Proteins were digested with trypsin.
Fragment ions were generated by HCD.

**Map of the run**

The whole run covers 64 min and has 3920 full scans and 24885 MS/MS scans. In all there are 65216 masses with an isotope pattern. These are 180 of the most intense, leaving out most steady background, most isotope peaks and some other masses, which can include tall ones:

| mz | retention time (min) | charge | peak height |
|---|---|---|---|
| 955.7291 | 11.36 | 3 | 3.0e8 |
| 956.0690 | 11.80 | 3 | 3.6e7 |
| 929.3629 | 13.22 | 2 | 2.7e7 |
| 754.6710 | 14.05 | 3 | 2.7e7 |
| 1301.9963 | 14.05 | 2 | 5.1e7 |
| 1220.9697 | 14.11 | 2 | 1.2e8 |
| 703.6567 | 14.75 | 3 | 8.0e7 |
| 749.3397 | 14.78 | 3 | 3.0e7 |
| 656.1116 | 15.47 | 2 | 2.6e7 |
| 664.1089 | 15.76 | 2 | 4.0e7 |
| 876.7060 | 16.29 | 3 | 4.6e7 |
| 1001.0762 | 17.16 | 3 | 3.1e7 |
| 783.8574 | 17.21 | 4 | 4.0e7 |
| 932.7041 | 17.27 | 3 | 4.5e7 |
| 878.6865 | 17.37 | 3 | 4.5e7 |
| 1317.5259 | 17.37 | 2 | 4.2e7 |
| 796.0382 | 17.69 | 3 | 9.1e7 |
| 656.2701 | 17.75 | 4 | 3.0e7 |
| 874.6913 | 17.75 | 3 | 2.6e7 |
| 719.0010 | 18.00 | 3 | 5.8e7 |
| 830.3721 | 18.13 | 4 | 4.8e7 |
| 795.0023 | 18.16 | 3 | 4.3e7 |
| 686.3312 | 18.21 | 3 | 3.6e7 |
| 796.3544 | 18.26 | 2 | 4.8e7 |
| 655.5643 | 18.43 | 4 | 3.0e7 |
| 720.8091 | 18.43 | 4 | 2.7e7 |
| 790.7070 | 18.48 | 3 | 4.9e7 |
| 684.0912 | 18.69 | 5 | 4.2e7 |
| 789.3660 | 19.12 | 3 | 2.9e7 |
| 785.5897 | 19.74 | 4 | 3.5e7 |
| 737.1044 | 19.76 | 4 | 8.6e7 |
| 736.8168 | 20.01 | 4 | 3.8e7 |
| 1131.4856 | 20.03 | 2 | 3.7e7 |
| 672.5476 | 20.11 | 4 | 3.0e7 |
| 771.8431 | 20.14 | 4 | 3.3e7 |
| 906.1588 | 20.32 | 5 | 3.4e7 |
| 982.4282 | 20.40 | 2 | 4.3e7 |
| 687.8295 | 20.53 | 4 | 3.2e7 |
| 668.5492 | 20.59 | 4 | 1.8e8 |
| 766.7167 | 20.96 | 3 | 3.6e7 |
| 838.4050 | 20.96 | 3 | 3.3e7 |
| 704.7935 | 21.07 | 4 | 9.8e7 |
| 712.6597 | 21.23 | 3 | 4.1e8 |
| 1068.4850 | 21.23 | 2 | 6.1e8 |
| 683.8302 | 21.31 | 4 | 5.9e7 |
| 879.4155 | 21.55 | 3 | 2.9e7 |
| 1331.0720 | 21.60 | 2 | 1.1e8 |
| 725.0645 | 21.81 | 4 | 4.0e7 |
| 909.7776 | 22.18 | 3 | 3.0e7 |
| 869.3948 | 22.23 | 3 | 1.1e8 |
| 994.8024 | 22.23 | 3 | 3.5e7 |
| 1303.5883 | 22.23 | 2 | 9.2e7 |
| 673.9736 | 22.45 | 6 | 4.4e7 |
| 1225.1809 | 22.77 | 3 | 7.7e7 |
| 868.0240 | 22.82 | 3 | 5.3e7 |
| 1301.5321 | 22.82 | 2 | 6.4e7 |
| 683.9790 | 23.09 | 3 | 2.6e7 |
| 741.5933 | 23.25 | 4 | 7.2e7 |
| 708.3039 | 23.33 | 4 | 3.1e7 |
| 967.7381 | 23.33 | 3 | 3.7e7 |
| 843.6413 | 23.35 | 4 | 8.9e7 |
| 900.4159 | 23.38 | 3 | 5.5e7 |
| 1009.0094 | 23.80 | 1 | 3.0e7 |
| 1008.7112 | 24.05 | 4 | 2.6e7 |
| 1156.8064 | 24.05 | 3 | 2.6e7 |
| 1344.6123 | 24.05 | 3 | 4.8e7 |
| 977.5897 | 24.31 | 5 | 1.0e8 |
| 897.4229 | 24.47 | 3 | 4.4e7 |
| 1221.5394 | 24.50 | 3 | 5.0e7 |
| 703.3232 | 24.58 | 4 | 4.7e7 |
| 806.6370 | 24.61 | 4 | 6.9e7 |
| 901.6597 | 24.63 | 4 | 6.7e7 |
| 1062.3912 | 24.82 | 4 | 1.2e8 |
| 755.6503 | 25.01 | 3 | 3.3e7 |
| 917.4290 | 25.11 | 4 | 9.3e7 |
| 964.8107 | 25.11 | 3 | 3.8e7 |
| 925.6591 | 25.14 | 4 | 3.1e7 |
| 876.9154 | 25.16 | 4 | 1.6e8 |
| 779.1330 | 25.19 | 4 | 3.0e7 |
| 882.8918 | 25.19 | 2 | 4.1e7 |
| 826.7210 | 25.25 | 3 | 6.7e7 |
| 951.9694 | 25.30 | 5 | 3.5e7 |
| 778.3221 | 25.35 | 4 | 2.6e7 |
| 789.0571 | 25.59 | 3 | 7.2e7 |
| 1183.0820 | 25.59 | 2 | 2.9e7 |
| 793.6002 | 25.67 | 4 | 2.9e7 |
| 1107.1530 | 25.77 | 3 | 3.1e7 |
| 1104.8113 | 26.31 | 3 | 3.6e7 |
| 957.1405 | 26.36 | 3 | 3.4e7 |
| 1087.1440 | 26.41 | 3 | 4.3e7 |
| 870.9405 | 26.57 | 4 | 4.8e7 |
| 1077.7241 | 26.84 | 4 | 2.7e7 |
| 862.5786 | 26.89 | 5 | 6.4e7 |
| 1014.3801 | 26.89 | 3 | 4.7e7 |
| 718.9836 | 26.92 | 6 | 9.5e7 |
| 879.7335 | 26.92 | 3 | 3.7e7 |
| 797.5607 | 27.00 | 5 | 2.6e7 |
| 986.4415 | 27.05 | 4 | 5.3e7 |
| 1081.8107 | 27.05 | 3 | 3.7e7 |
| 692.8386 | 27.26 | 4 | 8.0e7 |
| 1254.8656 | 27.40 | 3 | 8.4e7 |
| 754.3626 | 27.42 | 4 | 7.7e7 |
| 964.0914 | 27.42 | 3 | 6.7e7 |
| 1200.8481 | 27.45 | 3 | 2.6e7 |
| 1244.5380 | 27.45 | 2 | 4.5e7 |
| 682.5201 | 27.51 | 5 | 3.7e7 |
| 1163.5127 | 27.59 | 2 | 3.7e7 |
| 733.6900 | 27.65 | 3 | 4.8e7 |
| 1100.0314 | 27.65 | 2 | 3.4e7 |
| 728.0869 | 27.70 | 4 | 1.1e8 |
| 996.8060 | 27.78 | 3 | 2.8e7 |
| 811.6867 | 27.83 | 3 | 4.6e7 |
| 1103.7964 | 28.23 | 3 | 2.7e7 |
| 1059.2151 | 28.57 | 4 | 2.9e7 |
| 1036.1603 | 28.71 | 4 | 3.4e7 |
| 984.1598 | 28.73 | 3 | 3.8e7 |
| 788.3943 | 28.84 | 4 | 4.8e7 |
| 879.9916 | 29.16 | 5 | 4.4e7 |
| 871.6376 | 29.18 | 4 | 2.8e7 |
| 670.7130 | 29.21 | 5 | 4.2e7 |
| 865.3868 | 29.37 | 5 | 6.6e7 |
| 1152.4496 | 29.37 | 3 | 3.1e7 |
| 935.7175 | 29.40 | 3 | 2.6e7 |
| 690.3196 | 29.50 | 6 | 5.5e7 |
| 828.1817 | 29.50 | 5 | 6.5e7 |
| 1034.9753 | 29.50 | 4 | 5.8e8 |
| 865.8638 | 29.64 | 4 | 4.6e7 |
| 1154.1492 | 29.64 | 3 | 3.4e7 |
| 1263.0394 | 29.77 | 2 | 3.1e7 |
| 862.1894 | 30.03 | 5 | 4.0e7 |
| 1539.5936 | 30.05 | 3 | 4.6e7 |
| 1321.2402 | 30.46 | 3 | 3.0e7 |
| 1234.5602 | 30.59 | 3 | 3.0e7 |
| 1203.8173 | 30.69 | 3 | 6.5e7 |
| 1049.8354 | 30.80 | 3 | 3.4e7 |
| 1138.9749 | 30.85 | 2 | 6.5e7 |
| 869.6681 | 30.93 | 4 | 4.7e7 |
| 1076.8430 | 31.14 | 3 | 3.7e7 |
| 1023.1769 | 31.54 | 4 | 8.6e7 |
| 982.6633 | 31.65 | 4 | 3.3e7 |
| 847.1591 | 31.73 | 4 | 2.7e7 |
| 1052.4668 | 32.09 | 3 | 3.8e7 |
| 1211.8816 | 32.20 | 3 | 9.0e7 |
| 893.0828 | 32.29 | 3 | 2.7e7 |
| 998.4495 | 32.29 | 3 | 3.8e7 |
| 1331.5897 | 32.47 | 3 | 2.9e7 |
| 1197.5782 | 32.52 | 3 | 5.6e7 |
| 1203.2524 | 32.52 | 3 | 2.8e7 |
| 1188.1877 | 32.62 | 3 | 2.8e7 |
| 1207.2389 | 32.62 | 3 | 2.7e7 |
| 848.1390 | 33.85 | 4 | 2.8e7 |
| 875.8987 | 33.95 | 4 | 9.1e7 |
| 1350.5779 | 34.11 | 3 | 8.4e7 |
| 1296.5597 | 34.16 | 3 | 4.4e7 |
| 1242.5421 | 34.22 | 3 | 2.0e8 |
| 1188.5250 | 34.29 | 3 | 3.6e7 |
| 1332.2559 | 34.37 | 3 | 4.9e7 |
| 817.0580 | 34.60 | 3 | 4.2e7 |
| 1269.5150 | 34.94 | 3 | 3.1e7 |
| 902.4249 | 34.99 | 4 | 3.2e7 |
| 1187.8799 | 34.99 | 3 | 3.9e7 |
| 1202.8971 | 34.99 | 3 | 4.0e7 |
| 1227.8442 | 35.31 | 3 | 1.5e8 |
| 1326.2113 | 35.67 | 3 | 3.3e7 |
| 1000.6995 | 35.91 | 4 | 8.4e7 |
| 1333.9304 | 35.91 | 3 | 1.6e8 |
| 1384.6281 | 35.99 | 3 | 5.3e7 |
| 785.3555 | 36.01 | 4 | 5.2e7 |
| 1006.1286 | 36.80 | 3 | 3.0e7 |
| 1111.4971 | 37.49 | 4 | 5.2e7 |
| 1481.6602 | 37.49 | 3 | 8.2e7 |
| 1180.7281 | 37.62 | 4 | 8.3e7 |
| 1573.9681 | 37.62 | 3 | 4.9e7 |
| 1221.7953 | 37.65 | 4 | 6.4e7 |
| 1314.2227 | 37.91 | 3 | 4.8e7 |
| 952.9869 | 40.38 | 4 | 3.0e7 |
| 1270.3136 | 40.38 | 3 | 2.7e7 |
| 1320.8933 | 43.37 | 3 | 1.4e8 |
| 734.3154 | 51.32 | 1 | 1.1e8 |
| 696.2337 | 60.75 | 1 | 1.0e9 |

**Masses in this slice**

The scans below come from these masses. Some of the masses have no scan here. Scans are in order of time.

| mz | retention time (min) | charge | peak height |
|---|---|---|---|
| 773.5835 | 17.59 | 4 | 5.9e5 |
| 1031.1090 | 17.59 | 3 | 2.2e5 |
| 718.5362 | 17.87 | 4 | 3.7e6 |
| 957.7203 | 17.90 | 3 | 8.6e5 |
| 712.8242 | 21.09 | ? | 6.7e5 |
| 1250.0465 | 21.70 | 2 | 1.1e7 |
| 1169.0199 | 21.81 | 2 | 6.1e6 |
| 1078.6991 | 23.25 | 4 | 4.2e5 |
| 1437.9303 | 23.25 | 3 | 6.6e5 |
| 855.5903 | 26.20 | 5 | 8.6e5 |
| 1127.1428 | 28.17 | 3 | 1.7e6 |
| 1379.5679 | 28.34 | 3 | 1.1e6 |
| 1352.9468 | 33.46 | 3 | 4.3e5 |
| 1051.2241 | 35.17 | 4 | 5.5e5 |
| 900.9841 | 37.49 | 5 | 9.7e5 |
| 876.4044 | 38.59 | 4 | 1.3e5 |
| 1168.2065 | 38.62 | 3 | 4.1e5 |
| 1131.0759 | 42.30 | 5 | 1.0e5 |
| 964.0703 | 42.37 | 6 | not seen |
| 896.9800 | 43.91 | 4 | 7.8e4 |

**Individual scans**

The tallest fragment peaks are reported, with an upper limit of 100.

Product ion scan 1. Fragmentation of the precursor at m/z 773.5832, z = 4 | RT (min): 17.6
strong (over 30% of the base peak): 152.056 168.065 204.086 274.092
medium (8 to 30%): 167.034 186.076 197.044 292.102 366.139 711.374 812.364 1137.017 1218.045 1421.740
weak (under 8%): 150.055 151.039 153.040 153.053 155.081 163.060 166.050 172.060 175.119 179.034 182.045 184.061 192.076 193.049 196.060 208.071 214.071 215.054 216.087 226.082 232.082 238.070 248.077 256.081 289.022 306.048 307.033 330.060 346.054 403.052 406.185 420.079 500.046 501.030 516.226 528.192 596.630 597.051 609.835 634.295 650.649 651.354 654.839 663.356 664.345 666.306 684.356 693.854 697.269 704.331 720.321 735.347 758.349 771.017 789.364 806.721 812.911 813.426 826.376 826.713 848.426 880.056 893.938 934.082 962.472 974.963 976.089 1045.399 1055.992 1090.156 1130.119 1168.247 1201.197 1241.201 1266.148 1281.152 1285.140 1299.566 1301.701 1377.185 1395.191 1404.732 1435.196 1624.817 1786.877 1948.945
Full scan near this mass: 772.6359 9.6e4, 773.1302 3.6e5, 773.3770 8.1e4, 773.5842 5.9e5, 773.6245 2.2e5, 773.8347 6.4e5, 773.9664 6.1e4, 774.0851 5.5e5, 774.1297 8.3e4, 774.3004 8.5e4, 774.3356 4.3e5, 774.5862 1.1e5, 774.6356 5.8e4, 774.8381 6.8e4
Top candidate: KKN[+1872.6505]ITLDC[+57.0215]AR
Estimated confidence: 90%
Peak annotations:
204.086	oxonium HexNAc
274.092	oxonium NeuAc-H2O
168.065	oxonium HexNAc-2H2O
366.139	oxonium HexHexNAc
186.076	oxonium HexNAc-H2O
1421.740	Y1+
292.102	oxonium NeuAc
711.374	Y1++
974.963	Y4++
893.938	Y3++
1055.992	Y5++
812.911	Y2++
406.185	y3+
704.331	Y5+++
735.347	y6+
1786.877	Y3+
609.835	Y0++
848.426	y7+
175.119	y1+
1624.817	Y2+
962.472	y8+
1948.945	Y4+
634.295	y5+
528.192	oxonium Hex2HexNAc

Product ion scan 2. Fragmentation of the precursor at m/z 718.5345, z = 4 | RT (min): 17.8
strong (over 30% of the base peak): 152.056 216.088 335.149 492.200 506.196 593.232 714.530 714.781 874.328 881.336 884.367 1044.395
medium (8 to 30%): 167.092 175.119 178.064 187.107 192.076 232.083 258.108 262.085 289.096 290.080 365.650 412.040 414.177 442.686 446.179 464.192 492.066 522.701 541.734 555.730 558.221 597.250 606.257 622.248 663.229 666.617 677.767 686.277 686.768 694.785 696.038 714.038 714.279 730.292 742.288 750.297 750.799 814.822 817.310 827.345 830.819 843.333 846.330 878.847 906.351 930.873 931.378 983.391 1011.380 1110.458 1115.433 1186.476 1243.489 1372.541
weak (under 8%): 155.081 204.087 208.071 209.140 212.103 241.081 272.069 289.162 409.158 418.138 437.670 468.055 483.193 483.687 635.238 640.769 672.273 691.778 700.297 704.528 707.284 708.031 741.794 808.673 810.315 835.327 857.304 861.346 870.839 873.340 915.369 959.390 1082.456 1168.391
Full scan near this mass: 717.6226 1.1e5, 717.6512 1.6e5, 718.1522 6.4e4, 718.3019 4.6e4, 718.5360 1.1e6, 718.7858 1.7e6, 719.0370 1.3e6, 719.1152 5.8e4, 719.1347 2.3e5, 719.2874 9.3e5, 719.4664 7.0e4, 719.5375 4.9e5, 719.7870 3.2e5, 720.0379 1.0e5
Top candidate: RC[+57.0215]EC[+57.0215]GPGGHVTC[+57.0215]QEGAAC[+57.0215]GPHEEC[+57.0215]R
Estimated confidence: 99%
Peak annotations:
506.196	b9++
874.328	b8+
881.336	y15++
714.530	p-NH3++++ iso1
714.781	p-NH3++++ iso2
884.367	y7+
1044.395	y8+
335.149	y2+
593.232	y4+
827.345	y6+
555.730	b10++
714.279	p-NH3++++
1243.489	y11+
846.330	b23+++
1115.433	y9+
663.229	b5+
606.257	b11++
1011.380	b9+
843.333	b15++
714.038	p-H2O++++
750.799	y13++
931.378	y16++ iso1
622.248	y11++
686.768	y12++
817.310	b7+
446.179	b3+
262.085	int(TC[+57.0215])
442.686	y7++
730.292	y5+
464.192	y3+
289.096	int(C[+57.0215]Q)
677.767	b12-NH3++
830.819	y14++
930.873	y16++
597.250	b11-H2O++
175.119	y1+
814.822	b14++
750.297	b13++
878.847	b16++
365.650	y5++
686.277	b12++
414.177	y6++
1372.541	y12+
1186.476	y10+
558.221	y9++
290.080	int(C[+57.0215]E)
258.108	int(QE)
522.701	y8++
1110.458	b10+
983.391	a9+
741.794	b13-NH3++
155.081	int(GP)
1082.456	a10+
272.069	int(C[+57.0215]E-H2O)
635.238	a5+
409.158	b7++
857.304	b8-NH3+
212.103	int(GPG)
437.670	b8++
810.315	y6-NH3+
418.138	int(C[+57.0215]QE)

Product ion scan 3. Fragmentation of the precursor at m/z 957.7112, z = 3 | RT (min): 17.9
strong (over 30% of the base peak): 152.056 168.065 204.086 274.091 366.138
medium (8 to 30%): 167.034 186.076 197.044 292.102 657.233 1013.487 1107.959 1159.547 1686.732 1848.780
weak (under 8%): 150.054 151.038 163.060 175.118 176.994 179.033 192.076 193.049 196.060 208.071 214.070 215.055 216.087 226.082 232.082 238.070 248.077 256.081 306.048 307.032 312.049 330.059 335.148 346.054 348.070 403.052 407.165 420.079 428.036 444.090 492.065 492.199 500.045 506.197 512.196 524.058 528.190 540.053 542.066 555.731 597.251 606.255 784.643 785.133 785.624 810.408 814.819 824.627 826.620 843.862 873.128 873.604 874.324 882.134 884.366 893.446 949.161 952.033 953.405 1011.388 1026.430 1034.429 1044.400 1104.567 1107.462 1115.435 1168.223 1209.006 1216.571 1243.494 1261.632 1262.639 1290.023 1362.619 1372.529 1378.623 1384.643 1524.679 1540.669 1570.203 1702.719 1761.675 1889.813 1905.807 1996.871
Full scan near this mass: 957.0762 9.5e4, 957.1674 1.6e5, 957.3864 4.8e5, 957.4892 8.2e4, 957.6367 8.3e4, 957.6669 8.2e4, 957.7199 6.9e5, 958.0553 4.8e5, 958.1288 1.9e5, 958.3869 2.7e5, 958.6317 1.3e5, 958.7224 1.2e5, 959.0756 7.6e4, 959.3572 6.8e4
Same neutral mass as scan 2, at another charge and at about the same time. Shared peaks include scan 2's b14++, y1+, y2+, y7+, y8+, y9+, y11+ and y12+.
Top candidate: RC[+57.0215]EC[+57.0215]GPGGHVTC[+57.0215]QEGAAC[+57.0215]GPHEEC[+57.0215]R
Estimated confidence: 90%
Peak annotations:
506.197	b9++
874.324	b8+
1243.494	y11+
952.033	p-NH3+++
175.118	y1+
884.366	y7+
1761.675	y15+
555.731	b10++
1044.400	y8+
606.255	b11++
1115.435	y9+
597.251	b11-H2O++
814.819	b14++
1372.529	y12+
335.148	y2+
1011.388	b9+

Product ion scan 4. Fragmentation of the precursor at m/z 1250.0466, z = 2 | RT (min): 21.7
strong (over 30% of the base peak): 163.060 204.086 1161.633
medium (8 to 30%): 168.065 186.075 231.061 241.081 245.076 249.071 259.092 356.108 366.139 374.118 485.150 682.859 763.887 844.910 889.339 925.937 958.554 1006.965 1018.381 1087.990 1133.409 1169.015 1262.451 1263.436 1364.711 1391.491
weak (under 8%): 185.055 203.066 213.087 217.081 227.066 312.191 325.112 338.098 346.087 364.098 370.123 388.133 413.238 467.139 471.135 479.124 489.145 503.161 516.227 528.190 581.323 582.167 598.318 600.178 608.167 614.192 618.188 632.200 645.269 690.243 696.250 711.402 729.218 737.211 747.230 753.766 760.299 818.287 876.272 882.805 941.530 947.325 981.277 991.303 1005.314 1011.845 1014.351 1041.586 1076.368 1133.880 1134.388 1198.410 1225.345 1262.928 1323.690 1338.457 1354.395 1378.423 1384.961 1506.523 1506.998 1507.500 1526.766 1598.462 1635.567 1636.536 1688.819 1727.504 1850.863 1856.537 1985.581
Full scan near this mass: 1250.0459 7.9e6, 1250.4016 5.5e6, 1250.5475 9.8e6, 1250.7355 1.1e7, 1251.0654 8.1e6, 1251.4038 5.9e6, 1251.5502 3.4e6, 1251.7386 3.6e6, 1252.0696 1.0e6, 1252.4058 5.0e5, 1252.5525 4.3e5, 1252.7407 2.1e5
Top candidate: TPLTAN[+1540.5285]ITK
Estimated confidence: 90%
Peak annotations:
1161.633	Y1+
204.086	oxonium HexNAc
168.065	oxonium HexNAc-2H2O
925.937	Y5++
958.554	Y0+
682.859	Y2++
186.075	oxonium HexNAc-H2O
1364.711	Y2+
366.139	oxonium HexHexNAc
763.887	Y3++
844.910	Y4++
1526.766	Y3+
581.323	Y1++
528.190	oxonium Hex2HexNAc
711.402	b7+
1688.819	Y4+
1850.863	Y5+
413.238	b4+
598.318	b6+
312.191	b3+

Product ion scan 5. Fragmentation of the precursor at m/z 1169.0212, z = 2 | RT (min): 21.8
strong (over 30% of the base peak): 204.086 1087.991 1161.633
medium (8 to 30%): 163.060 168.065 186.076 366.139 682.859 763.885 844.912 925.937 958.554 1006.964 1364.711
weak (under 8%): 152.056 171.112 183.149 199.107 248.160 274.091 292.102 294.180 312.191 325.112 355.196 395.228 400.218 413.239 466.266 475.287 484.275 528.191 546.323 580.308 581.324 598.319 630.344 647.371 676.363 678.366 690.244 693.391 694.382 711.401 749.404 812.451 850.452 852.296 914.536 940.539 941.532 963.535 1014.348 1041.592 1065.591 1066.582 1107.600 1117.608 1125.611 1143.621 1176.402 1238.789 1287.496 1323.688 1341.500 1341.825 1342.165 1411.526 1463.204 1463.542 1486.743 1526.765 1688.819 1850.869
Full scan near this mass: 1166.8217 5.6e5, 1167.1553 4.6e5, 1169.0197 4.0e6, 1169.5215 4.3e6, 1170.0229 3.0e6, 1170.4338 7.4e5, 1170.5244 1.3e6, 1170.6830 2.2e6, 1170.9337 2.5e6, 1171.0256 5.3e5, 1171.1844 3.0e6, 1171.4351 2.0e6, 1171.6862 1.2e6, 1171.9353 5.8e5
Top candidate: TPLTANITK, glycosylated (about 1378 Da of glycan, composition uncertain)
Estimated confidence: 90%
Peak annotations:
1161.633	Y1+
204.086	oxonium HexNAc
168.065	oxonium HexNAc-2H2O
366.139	oxonium HexHexNAc
925.937	Y5++
958.554	Y0+
682.859	Y2++
186.076	oxonium HexNAc-H2O
1364.711	Y2+
844.912	Y4++
763.885	Y3++
1526.765	Y3+
711.401	b7+
581.324	Y1++
598.319	b6+
528.191	oxonium Hex2HexNAc
1850.869	Y5+
312.191	b3+
1688.819	Y4+
413.239	b4+
475.287	y4+
248.160	y2+
466.266	b5-H2O+
171.112	a2+
294.180	b3-H2O+
395.228	b4-H2O+
580.308	b6-H2O+
484.275	b5+
199.107	b2+
647.371	y6+
694.382	b7-NH3+
400.218	int(LTAN)
546.323	y5+
693.391	b7-H2O+
630.344	y6-NH3+
812.451	b8+

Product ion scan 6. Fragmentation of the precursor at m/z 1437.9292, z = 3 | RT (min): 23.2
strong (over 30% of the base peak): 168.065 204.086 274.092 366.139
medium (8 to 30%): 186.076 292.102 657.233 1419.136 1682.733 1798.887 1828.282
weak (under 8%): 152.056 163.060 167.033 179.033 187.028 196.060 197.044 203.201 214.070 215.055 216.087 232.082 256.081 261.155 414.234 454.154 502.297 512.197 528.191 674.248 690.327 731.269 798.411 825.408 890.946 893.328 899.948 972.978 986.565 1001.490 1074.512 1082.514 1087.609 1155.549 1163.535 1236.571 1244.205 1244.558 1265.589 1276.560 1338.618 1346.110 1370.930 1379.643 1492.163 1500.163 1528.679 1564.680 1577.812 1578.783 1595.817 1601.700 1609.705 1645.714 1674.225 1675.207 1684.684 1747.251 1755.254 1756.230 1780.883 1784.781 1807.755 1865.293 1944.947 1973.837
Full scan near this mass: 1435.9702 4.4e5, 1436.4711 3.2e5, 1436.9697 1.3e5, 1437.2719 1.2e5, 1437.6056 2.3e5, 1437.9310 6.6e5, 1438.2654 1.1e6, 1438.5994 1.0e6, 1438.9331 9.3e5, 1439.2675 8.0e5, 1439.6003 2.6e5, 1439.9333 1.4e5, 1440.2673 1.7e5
Top candidate: EAGN[+2715.9626]HTSGAGLVQINK
Estimated confidence: 90%
Peak annotations:
204.086	oxonium HexNAc
366.139	oxonium HexHexNAc
168.065	oxonium HexNAc-2H2O
274.092	oxonium NeuAc-H2O
186.076	oxonium HexNAc-H2O
657.233	oxonium HexHexNAcNeuAc
292.102	oxonium NeuAc
1798.887	Y1+
899.948	Y1++
528.191	oxonium Hex2HexNAc
972.978	Y1+Fuc++
1163.535	Y4++
1082.514	Y3++
1944.947	Y1+Fuc+
1001.490	Y2++
1074.512	Y2+Fuc++
1595.817	Y0+
512.197	oxonium HexHexNAcFuc
502.297	y4+
1087.609	y11+
798.411	Y0++
261.155	y2+
1244.558	Y5++
986.565	y10+

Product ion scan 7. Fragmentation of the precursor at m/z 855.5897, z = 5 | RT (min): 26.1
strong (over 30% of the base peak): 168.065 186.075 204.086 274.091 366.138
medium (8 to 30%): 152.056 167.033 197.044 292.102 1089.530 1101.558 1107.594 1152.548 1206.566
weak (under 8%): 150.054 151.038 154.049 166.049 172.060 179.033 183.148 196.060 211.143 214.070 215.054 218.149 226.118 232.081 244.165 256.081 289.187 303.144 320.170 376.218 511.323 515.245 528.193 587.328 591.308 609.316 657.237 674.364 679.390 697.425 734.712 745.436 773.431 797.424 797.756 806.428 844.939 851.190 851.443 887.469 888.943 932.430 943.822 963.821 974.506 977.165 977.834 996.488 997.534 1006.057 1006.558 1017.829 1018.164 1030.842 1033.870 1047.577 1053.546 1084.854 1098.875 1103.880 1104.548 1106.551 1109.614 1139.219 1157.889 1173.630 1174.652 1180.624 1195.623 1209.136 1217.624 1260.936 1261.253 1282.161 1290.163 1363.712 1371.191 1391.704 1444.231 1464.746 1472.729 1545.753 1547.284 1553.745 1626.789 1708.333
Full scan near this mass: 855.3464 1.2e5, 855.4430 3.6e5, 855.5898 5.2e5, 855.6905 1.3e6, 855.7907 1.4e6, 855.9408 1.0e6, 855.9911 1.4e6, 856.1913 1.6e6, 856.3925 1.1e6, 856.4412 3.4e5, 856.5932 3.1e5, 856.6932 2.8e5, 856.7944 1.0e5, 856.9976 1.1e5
Top candidate: no confident match

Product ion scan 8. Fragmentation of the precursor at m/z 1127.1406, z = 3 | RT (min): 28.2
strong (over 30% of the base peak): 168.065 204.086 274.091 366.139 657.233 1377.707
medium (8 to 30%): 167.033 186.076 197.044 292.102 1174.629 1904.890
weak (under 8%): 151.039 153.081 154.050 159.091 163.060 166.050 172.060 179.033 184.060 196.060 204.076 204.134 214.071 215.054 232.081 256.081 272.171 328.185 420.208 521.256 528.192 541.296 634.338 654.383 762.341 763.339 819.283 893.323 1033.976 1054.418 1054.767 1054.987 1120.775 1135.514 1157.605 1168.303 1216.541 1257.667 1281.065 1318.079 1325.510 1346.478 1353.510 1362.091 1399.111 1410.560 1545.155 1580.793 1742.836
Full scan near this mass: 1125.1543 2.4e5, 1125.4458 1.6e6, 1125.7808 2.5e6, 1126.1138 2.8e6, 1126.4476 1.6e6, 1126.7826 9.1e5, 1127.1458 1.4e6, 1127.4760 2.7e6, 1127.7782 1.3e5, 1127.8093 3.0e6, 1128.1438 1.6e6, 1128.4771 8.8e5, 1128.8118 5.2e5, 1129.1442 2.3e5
Top candidate: IVDVN[+2204.7724]LTSEGK
Estimated confidence: 90%
Peak annotations:
204.086	oxonium HexNAc
366.139	oxonium HexHexNAc
274.091	oxonium NeuAc-H2O
168.065	oxonium HexNAc-2H2O
657.233	oxonium HexHexNAcNeuAc
1377.707	Y1+
292.102	oxonium NeuAc
186.076	oxonium HexNAc-H2O
1904.890	Y4+
1174.629	Y0+
1742.836	Y3+
528.192	oxonium Hex2HexNAc
1580.793	Y2+
521.256	y5+
634.338	y6+
420.208	y4+
1033.976	Y5++
654.383	b6+
541.296	b5+
204.134	y2+
328.185	b3+

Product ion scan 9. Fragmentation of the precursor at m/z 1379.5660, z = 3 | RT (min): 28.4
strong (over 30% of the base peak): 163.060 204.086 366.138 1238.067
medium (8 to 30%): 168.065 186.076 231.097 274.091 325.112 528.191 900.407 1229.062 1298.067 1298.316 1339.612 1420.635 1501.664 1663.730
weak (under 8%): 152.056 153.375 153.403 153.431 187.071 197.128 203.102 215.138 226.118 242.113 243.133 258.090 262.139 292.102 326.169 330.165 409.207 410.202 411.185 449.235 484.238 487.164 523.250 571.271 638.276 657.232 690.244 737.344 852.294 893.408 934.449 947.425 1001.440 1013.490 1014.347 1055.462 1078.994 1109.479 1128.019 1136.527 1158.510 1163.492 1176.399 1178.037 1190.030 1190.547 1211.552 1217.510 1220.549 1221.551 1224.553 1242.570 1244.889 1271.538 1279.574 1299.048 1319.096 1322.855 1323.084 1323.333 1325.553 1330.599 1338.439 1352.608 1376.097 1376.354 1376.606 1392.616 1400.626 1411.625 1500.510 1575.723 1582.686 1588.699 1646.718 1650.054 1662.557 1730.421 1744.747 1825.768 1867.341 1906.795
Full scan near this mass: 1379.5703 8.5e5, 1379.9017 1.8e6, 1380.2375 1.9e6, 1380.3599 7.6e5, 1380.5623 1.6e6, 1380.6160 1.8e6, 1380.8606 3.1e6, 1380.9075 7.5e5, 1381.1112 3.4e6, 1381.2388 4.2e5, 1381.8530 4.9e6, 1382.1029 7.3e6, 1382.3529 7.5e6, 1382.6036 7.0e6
Top candidate: ELEGMAGNKNNTIYVDNFDK plus an N-glycan near 1865 Da; its composition is open
Estimated confidence: 90%
Peak annotations:
1238.067	Y1++
204.086	oxonium HexNAc
366.138	oxonium HexHexNAc
168.065	oxonium HexNAc-2H2O
186.076	oxonium HexNAc-H2O
1339.612	Y2++
1420.635	Y3++
900.407	y7+
1501.664	Y4++
528.191	oxonium Hex2HexNAc
1136.527	Y0++
638.276	y5+
893.408	Y2+++
947.425	Y3+++
1001.440	Y4+++
523.250	y4+
1055.462	Y5+++
1582.686	Y5++
737.344	y6+
215.138	a2+
262.139	y2+
409.207	y3+
411.185	b4-H2O+
187.071	int(EG)
1013.490	y8+
1211.552	y10-NH3+
1158.510	b11+
243.133	b2+

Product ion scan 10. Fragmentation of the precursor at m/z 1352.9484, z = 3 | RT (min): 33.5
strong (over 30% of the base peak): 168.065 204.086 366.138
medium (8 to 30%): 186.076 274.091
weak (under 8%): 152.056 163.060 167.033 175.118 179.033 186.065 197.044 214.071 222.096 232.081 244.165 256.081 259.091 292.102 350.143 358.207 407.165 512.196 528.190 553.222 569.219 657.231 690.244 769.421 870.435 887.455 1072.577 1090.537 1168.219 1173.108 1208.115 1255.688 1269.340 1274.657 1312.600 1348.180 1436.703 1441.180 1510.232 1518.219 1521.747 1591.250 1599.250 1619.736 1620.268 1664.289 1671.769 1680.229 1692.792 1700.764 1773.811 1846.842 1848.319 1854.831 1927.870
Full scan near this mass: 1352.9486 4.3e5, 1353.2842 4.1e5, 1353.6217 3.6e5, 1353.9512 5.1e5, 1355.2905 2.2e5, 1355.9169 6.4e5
Top candidate: unidentified

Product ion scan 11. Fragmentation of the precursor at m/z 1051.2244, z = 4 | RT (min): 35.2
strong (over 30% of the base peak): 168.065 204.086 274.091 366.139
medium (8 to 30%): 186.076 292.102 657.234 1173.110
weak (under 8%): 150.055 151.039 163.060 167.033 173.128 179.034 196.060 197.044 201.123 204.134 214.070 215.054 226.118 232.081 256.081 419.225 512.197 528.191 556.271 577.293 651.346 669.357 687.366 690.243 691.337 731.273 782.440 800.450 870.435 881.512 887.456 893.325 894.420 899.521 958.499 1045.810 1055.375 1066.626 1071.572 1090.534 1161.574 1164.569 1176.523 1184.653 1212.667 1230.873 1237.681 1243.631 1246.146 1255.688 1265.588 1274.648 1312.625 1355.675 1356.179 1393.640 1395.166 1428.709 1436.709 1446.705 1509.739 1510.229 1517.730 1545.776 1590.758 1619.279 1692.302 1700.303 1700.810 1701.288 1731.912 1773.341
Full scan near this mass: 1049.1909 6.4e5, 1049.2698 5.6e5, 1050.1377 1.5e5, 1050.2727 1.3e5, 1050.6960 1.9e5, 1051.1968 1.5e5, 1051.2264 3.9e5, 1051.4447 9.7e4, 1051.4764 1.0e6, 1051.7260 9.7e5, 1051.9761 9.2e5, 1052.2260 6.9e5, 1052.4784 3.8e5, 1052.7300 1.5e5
Top candidate: SLTQGSLIVGDLAPVN[+2059.7349]GTSQGK
Estimated confidence: 90%
Peak annotations:
204.086	oxonium HexNAc
366.139	oxonium HexHexNAc
168.065	oxonium HexNAc-2H2O
274.091	oxonium NeuAc-H2O
186.076	oxonium HexNAc-H2O
292.102	oxonium NeuAc
657.234	oxonium HexHexNAcNeuAc
1173.110	Y1++
528.191	oxonium Hex2HexNAc
1517.730	Y5++
1436.709	Y4++
887.456	y9+
1356.179	Y3++ iso1
1071.572	b11+
1255.688	b13+
512.197	oxonium HexHexNAcFuc
669.357	b7-H2O+
800.450	b8+
1274.648	Y2++
1246.146	Y1+Fuc++
899.521	b9+
577.293	y6+
870.435	y9-NH3+
419.225	y4+
1355.675	Y3++
1243.631	y13+
782.440	b8-H2O+
1184.653	b12+
201.123	b2+
173.128	a2+
881.512	b9-H2O+
556.271	b6-H2O+
958.499	y10+
687.366	b7+
1237.681	b13-H2O+
691.337	y7+
204.134	y2+

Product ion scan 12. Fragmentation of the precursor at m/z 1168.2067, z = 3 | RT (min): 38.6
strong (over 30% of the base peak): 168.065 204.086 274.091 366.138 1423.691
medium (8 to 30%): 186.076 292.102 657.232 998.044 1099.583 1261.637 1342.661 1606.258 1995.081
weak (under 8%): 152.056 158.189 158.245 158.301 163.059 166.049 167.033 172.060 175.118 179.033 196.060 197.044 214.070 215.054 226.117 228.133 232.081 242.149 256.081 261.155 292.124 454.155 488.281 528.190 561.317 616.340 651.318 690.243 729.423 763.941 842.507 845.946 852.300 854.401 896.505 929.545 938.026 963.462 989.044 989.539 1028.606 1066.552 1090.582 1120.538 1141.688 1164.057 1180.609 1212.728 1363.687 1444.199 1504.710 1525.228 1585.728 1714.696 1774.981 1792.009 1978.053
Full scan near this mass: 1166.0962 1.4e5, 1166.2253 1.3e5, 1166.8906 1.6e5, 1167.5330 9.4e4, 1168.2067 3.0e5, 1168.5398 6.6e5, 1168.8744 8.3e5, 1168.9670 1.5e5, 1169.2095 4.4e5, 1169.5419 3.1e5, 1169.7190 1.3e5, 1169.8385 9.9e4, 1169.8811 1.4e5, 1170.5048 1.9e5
Top candidate: IN[+1710.5977]NTHALVSLLQNLNK
Estimated confidence: 90%
Peak annotations:
204.086	oxonium HexNAc
366.138	oxonium HexHexNAc
274.091	oxonium NeuAc-H2O
168.065	oxonium HexNAc-2H2O
186.076	oxonium HexNAc-H2O
1342.661	Y5++
292.102	oxonium NeuAc
657.232	oxonium HexHexNAcNeuAc
998.044	Y1++
1995.081	Y1+
1261.637	Y4++
1099.583	Y2++
528.190	oxonium Hex2HexNAc
1180.609	Y3++
896.505	Y0++
929.545	y8+
261.155	y2+
1141.688	y10+
1212.728	y11+
1028.606	y9+
1792.009	Y0+
488.281	y4+
228.133	b2+
616.340	y5+
651.318	b6+
842.507	y7+
242.149	int(LQ)
729.423	y6+

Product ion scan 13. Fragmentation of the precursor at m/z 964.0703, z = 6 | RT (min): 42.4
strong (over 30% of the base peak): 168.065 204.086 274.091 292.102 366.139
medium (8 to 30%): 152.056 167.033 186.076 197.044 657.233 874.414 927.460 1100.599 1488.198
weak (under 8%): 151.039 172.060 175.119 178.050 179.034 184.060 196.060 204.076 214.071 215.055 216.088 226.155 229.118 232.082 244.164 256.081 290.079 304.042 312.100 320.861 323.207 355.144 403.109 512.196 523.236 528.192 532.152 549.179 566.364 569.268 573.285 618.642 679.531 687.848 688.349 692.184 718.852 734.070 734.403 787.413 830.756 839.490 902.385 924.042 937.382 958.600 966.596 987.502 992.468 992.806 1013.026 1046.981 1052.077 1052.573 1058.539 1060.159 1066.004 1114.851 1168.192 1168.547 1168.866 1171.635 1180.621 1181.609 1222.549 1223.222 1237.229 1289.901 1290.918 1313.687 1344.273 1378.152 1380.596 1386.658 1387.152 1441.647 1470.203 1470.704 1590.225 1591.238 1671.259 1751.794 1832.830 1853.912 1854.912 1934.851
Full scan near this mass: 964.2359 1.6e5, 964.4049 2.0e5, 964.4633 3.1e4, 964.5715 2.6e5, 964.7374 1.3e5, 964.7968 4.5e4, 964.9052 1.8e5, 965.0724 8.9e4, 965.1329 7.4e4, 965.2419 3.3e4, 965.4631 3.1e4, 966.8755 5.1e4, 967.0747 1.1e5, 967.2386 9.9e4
Top candidate: N[+3007.0580]ISDGFDGIPDNVDAALALPAHSYSGR
Estimated confidence: 90%
Peak annotations:
204.086	oxonium HexNAc
274.091	oxonium NeuAc-H2O
366.139	oxonium HexHexNAc
168.065	oxonium HexNAc-2H2O
292.102	oxonium NeuAc
186.076	oxonium HexNAc-H2O
657.233	oxonium HexHexNAcNeuAc
874.414	y8+
1488.198	Y1++
927.460	y18++
992.806	Y1+++ iso1
618.642	y18+++
1387.152	Y0++ iso1
1854.912	y18+ iso1
1751.794	Y4++
528.192	oxonium Hex2HexNAc
1853.912	y18+
987.502	y9+
1832.830	Y5++
1313.687	y13+
1386.658	Y0++
512.196	oxonium HexHexNAcFuc
992.468	Y1+++
1058.539	y10+
1168.192	Y4+++
1171.635	y11+
569.268	y5+
1060.159	Y2+++
175.119	y1+
902.385	b9-NH3+

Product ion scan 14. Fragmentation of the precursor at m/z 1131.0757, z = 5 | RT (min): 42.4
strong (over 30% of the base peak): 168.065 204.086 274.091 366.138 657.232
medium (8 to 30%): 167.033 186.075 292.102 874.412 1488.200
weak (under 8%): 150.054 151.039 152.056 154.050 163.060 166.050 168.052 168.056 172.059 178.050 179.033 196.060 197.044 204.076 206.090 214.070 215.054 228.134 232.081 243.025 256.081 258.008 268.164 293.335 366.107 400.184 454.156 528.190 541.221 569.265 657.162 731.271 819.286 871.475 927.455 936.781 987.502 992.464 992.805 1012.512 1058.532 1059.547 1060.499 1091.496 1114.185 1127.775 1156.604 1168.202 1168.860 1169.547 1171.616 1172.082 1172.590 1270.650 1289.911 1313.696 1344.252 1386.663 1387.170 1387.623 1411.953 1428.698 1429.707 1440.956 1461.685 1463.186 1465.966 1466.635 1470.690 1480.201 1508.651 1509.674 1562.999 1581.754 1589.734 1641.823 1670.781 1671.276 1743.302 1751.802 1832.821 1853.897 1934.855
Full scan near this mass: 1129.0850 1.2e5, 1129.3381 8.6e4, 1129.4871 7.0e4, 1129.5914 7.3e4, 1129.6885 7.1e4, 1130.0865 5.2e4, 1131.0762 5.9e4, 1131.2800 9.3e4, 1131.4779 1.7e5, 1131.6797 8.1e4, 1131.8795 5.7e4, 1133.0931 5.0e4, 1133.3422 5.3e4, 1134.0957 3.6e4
Top candidate: NISDGFDGIPDNVDAALALPAHSYSGR with an N-glycan of about 2879 Da, composition not settled
Estimated confidence: 90%
Peak annotations:
204.086	oxonium HexNAc
366.138	oxonium HexHexNAc
274.091	oxonium NeuAc-H2O
168.065	oxonium HexNAc-2H2O
657.232	oxonium HexHexNAcNeuAc
292.102	oxonium NeuAc
186.075	oxonium HexNAc-H2O
874.412	y8+
1488.200	Y1++
927.455	y18++
1751.802	Y4++
528.190	oxonium Hex2HexNAc
992.805	Y1+++ iso1
1853.897	y18+
1387.170	Y0++ iso1
1832.821	Y5++
1671.276	Y3++ iso1
1172.590	y23++ iso1
1313.696	y13+
1168.202	Y4+++
1114.185	Y3+++
992.464	Y1+++
1058.532	y10+
1386.663	Y0++
1429.707	y14+ iso1
1171.616	y11+
1428.698	y14+
1172.082	y23++
987.502	y9+
1589.734	Y2++
1641.823	y16+
1670.781	Y3++
1012.512	y20++
268.164	int(GIP)
569.265	y5+
228.134	b2+
541.221	int(PDNVD)

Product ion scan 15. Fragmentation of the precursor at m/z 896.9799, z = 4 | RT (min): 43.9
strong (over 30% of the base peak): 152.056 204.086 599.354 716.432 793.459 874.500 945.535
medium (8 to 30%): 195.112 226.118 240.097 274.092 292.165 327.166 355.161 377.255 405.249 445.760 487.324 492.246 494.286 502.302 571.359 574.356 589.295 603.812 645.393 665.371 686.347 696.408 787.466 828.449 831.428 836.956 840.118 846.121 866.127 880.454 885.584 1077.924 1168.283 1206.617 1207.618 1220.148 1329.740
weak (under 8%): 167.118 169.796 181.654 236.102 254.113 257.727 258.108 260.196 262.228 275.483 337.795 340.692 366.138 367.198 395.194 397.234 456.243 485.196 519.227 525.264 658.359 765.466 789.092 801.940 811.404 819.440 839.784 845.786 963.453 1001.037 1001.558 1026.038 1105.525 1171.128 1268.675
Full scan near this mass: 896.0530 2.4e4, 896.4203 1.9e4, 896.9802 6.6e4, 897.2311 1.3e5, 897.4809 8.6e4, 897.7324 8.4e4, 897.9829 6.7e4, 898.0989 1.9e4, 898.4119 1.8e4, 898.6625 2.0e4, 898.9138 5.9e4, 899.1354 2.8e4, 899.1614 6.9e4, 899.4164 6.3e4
Top candidate: [+42.0106]-SQPPPPPPPLPPPPPPPEAPQTPSSLASAAASGGLLK
Estimated confidence: 90%
Peak annotations:
599.354	int(PPPPPL)
716.432	y8+
945.535	y11+
874.500	y10+
1329.740	y15+
327.166	a3+
240.097	b2-H2O+
828.449	y18++
665.371	y15++
355.161	b3+
645.393	y7+
502.302	int(PPPPL)
787.466	y9+
487.324	y5+
574.356	y6+
589.295	int(PPPPEA)
405.249	int(PPPL)
492.246	int(PPPEA)
292.165	int(PPP)
819.440	y18-H2O++
1171.128	y25++
258.108	b2+
395.194	int(PPEA)
260.196	y2+
456.243	int(PSSLA)

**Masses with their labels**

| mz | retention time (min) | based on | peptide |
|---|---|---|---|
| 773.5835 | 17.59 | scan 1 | KKN[+1872.6505]ITLDC[+57.0215]AR |
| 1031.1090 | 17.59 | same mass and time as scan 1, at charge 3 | KKN[+1872.6505]ITLDC[+57.0215]AR |
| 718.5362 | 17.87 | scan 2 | RC[+57.0215]EC[+57.0215]GPGGHVTC[+57.0215]QEGAAC[+57.0215]GPHEEC[+57.0215]R |
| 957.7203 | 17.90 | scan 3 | RC[+57.0215]EC[+57.0215]GPGGHVTC[+57.0215]QEGAAC[+57.0215]GPHEEC[+57.0215]R |
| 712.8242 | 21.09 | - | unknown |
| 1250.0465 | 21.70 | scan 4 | TPLTAN[+1540.5285]ITK |
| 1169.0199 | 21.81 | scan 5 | TPLTANITK with an N-glycan of about 1378 Da, composition not settled |
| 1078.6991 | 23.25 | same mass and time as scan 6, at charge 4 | EAGN[+2715.9626]HTSGAGLVQINK |
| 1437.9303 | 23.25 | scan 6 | EAGN[+2715.9626]HTSGAGLVQINK |
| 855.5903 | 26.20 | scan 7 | unknown |
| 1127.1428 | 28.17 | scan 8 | IVDVN[+2204.7724]LTSEGK |
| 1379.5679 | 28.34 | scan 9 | ELEGMAGNKNNTIYVDNFDK plus an N-glycan near 1865 Da; its composition is open |
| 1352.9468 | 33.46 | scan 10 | unknown |
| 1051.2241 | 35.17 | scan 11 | SLTQGSLIVGDLAPVN[+2059.7349]GTSQGK |
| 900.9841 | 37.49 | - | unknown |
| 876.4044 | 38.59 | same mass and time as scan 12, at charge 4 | IN[+1710.5977]NTHALVSLLQNLNK |
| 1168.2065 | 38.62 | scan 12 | IN[+1710.5977]NTHALVSLLQNLNK |
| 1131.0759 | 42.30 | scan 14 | NISDGFDGIPDNVDAALALPAHSYSGR, glycosylated (about 2879 Da of glycan, composition uncertain) |
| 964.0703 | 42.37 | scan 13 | N[+3007.0580]ISDGFDGIPDNVDAALALPAHSYSGR |
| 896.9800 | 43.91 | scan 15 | [+42.0106]-SQPPPPPPPLPPPPPPPEAPQTPSSLASAAASGGLLK |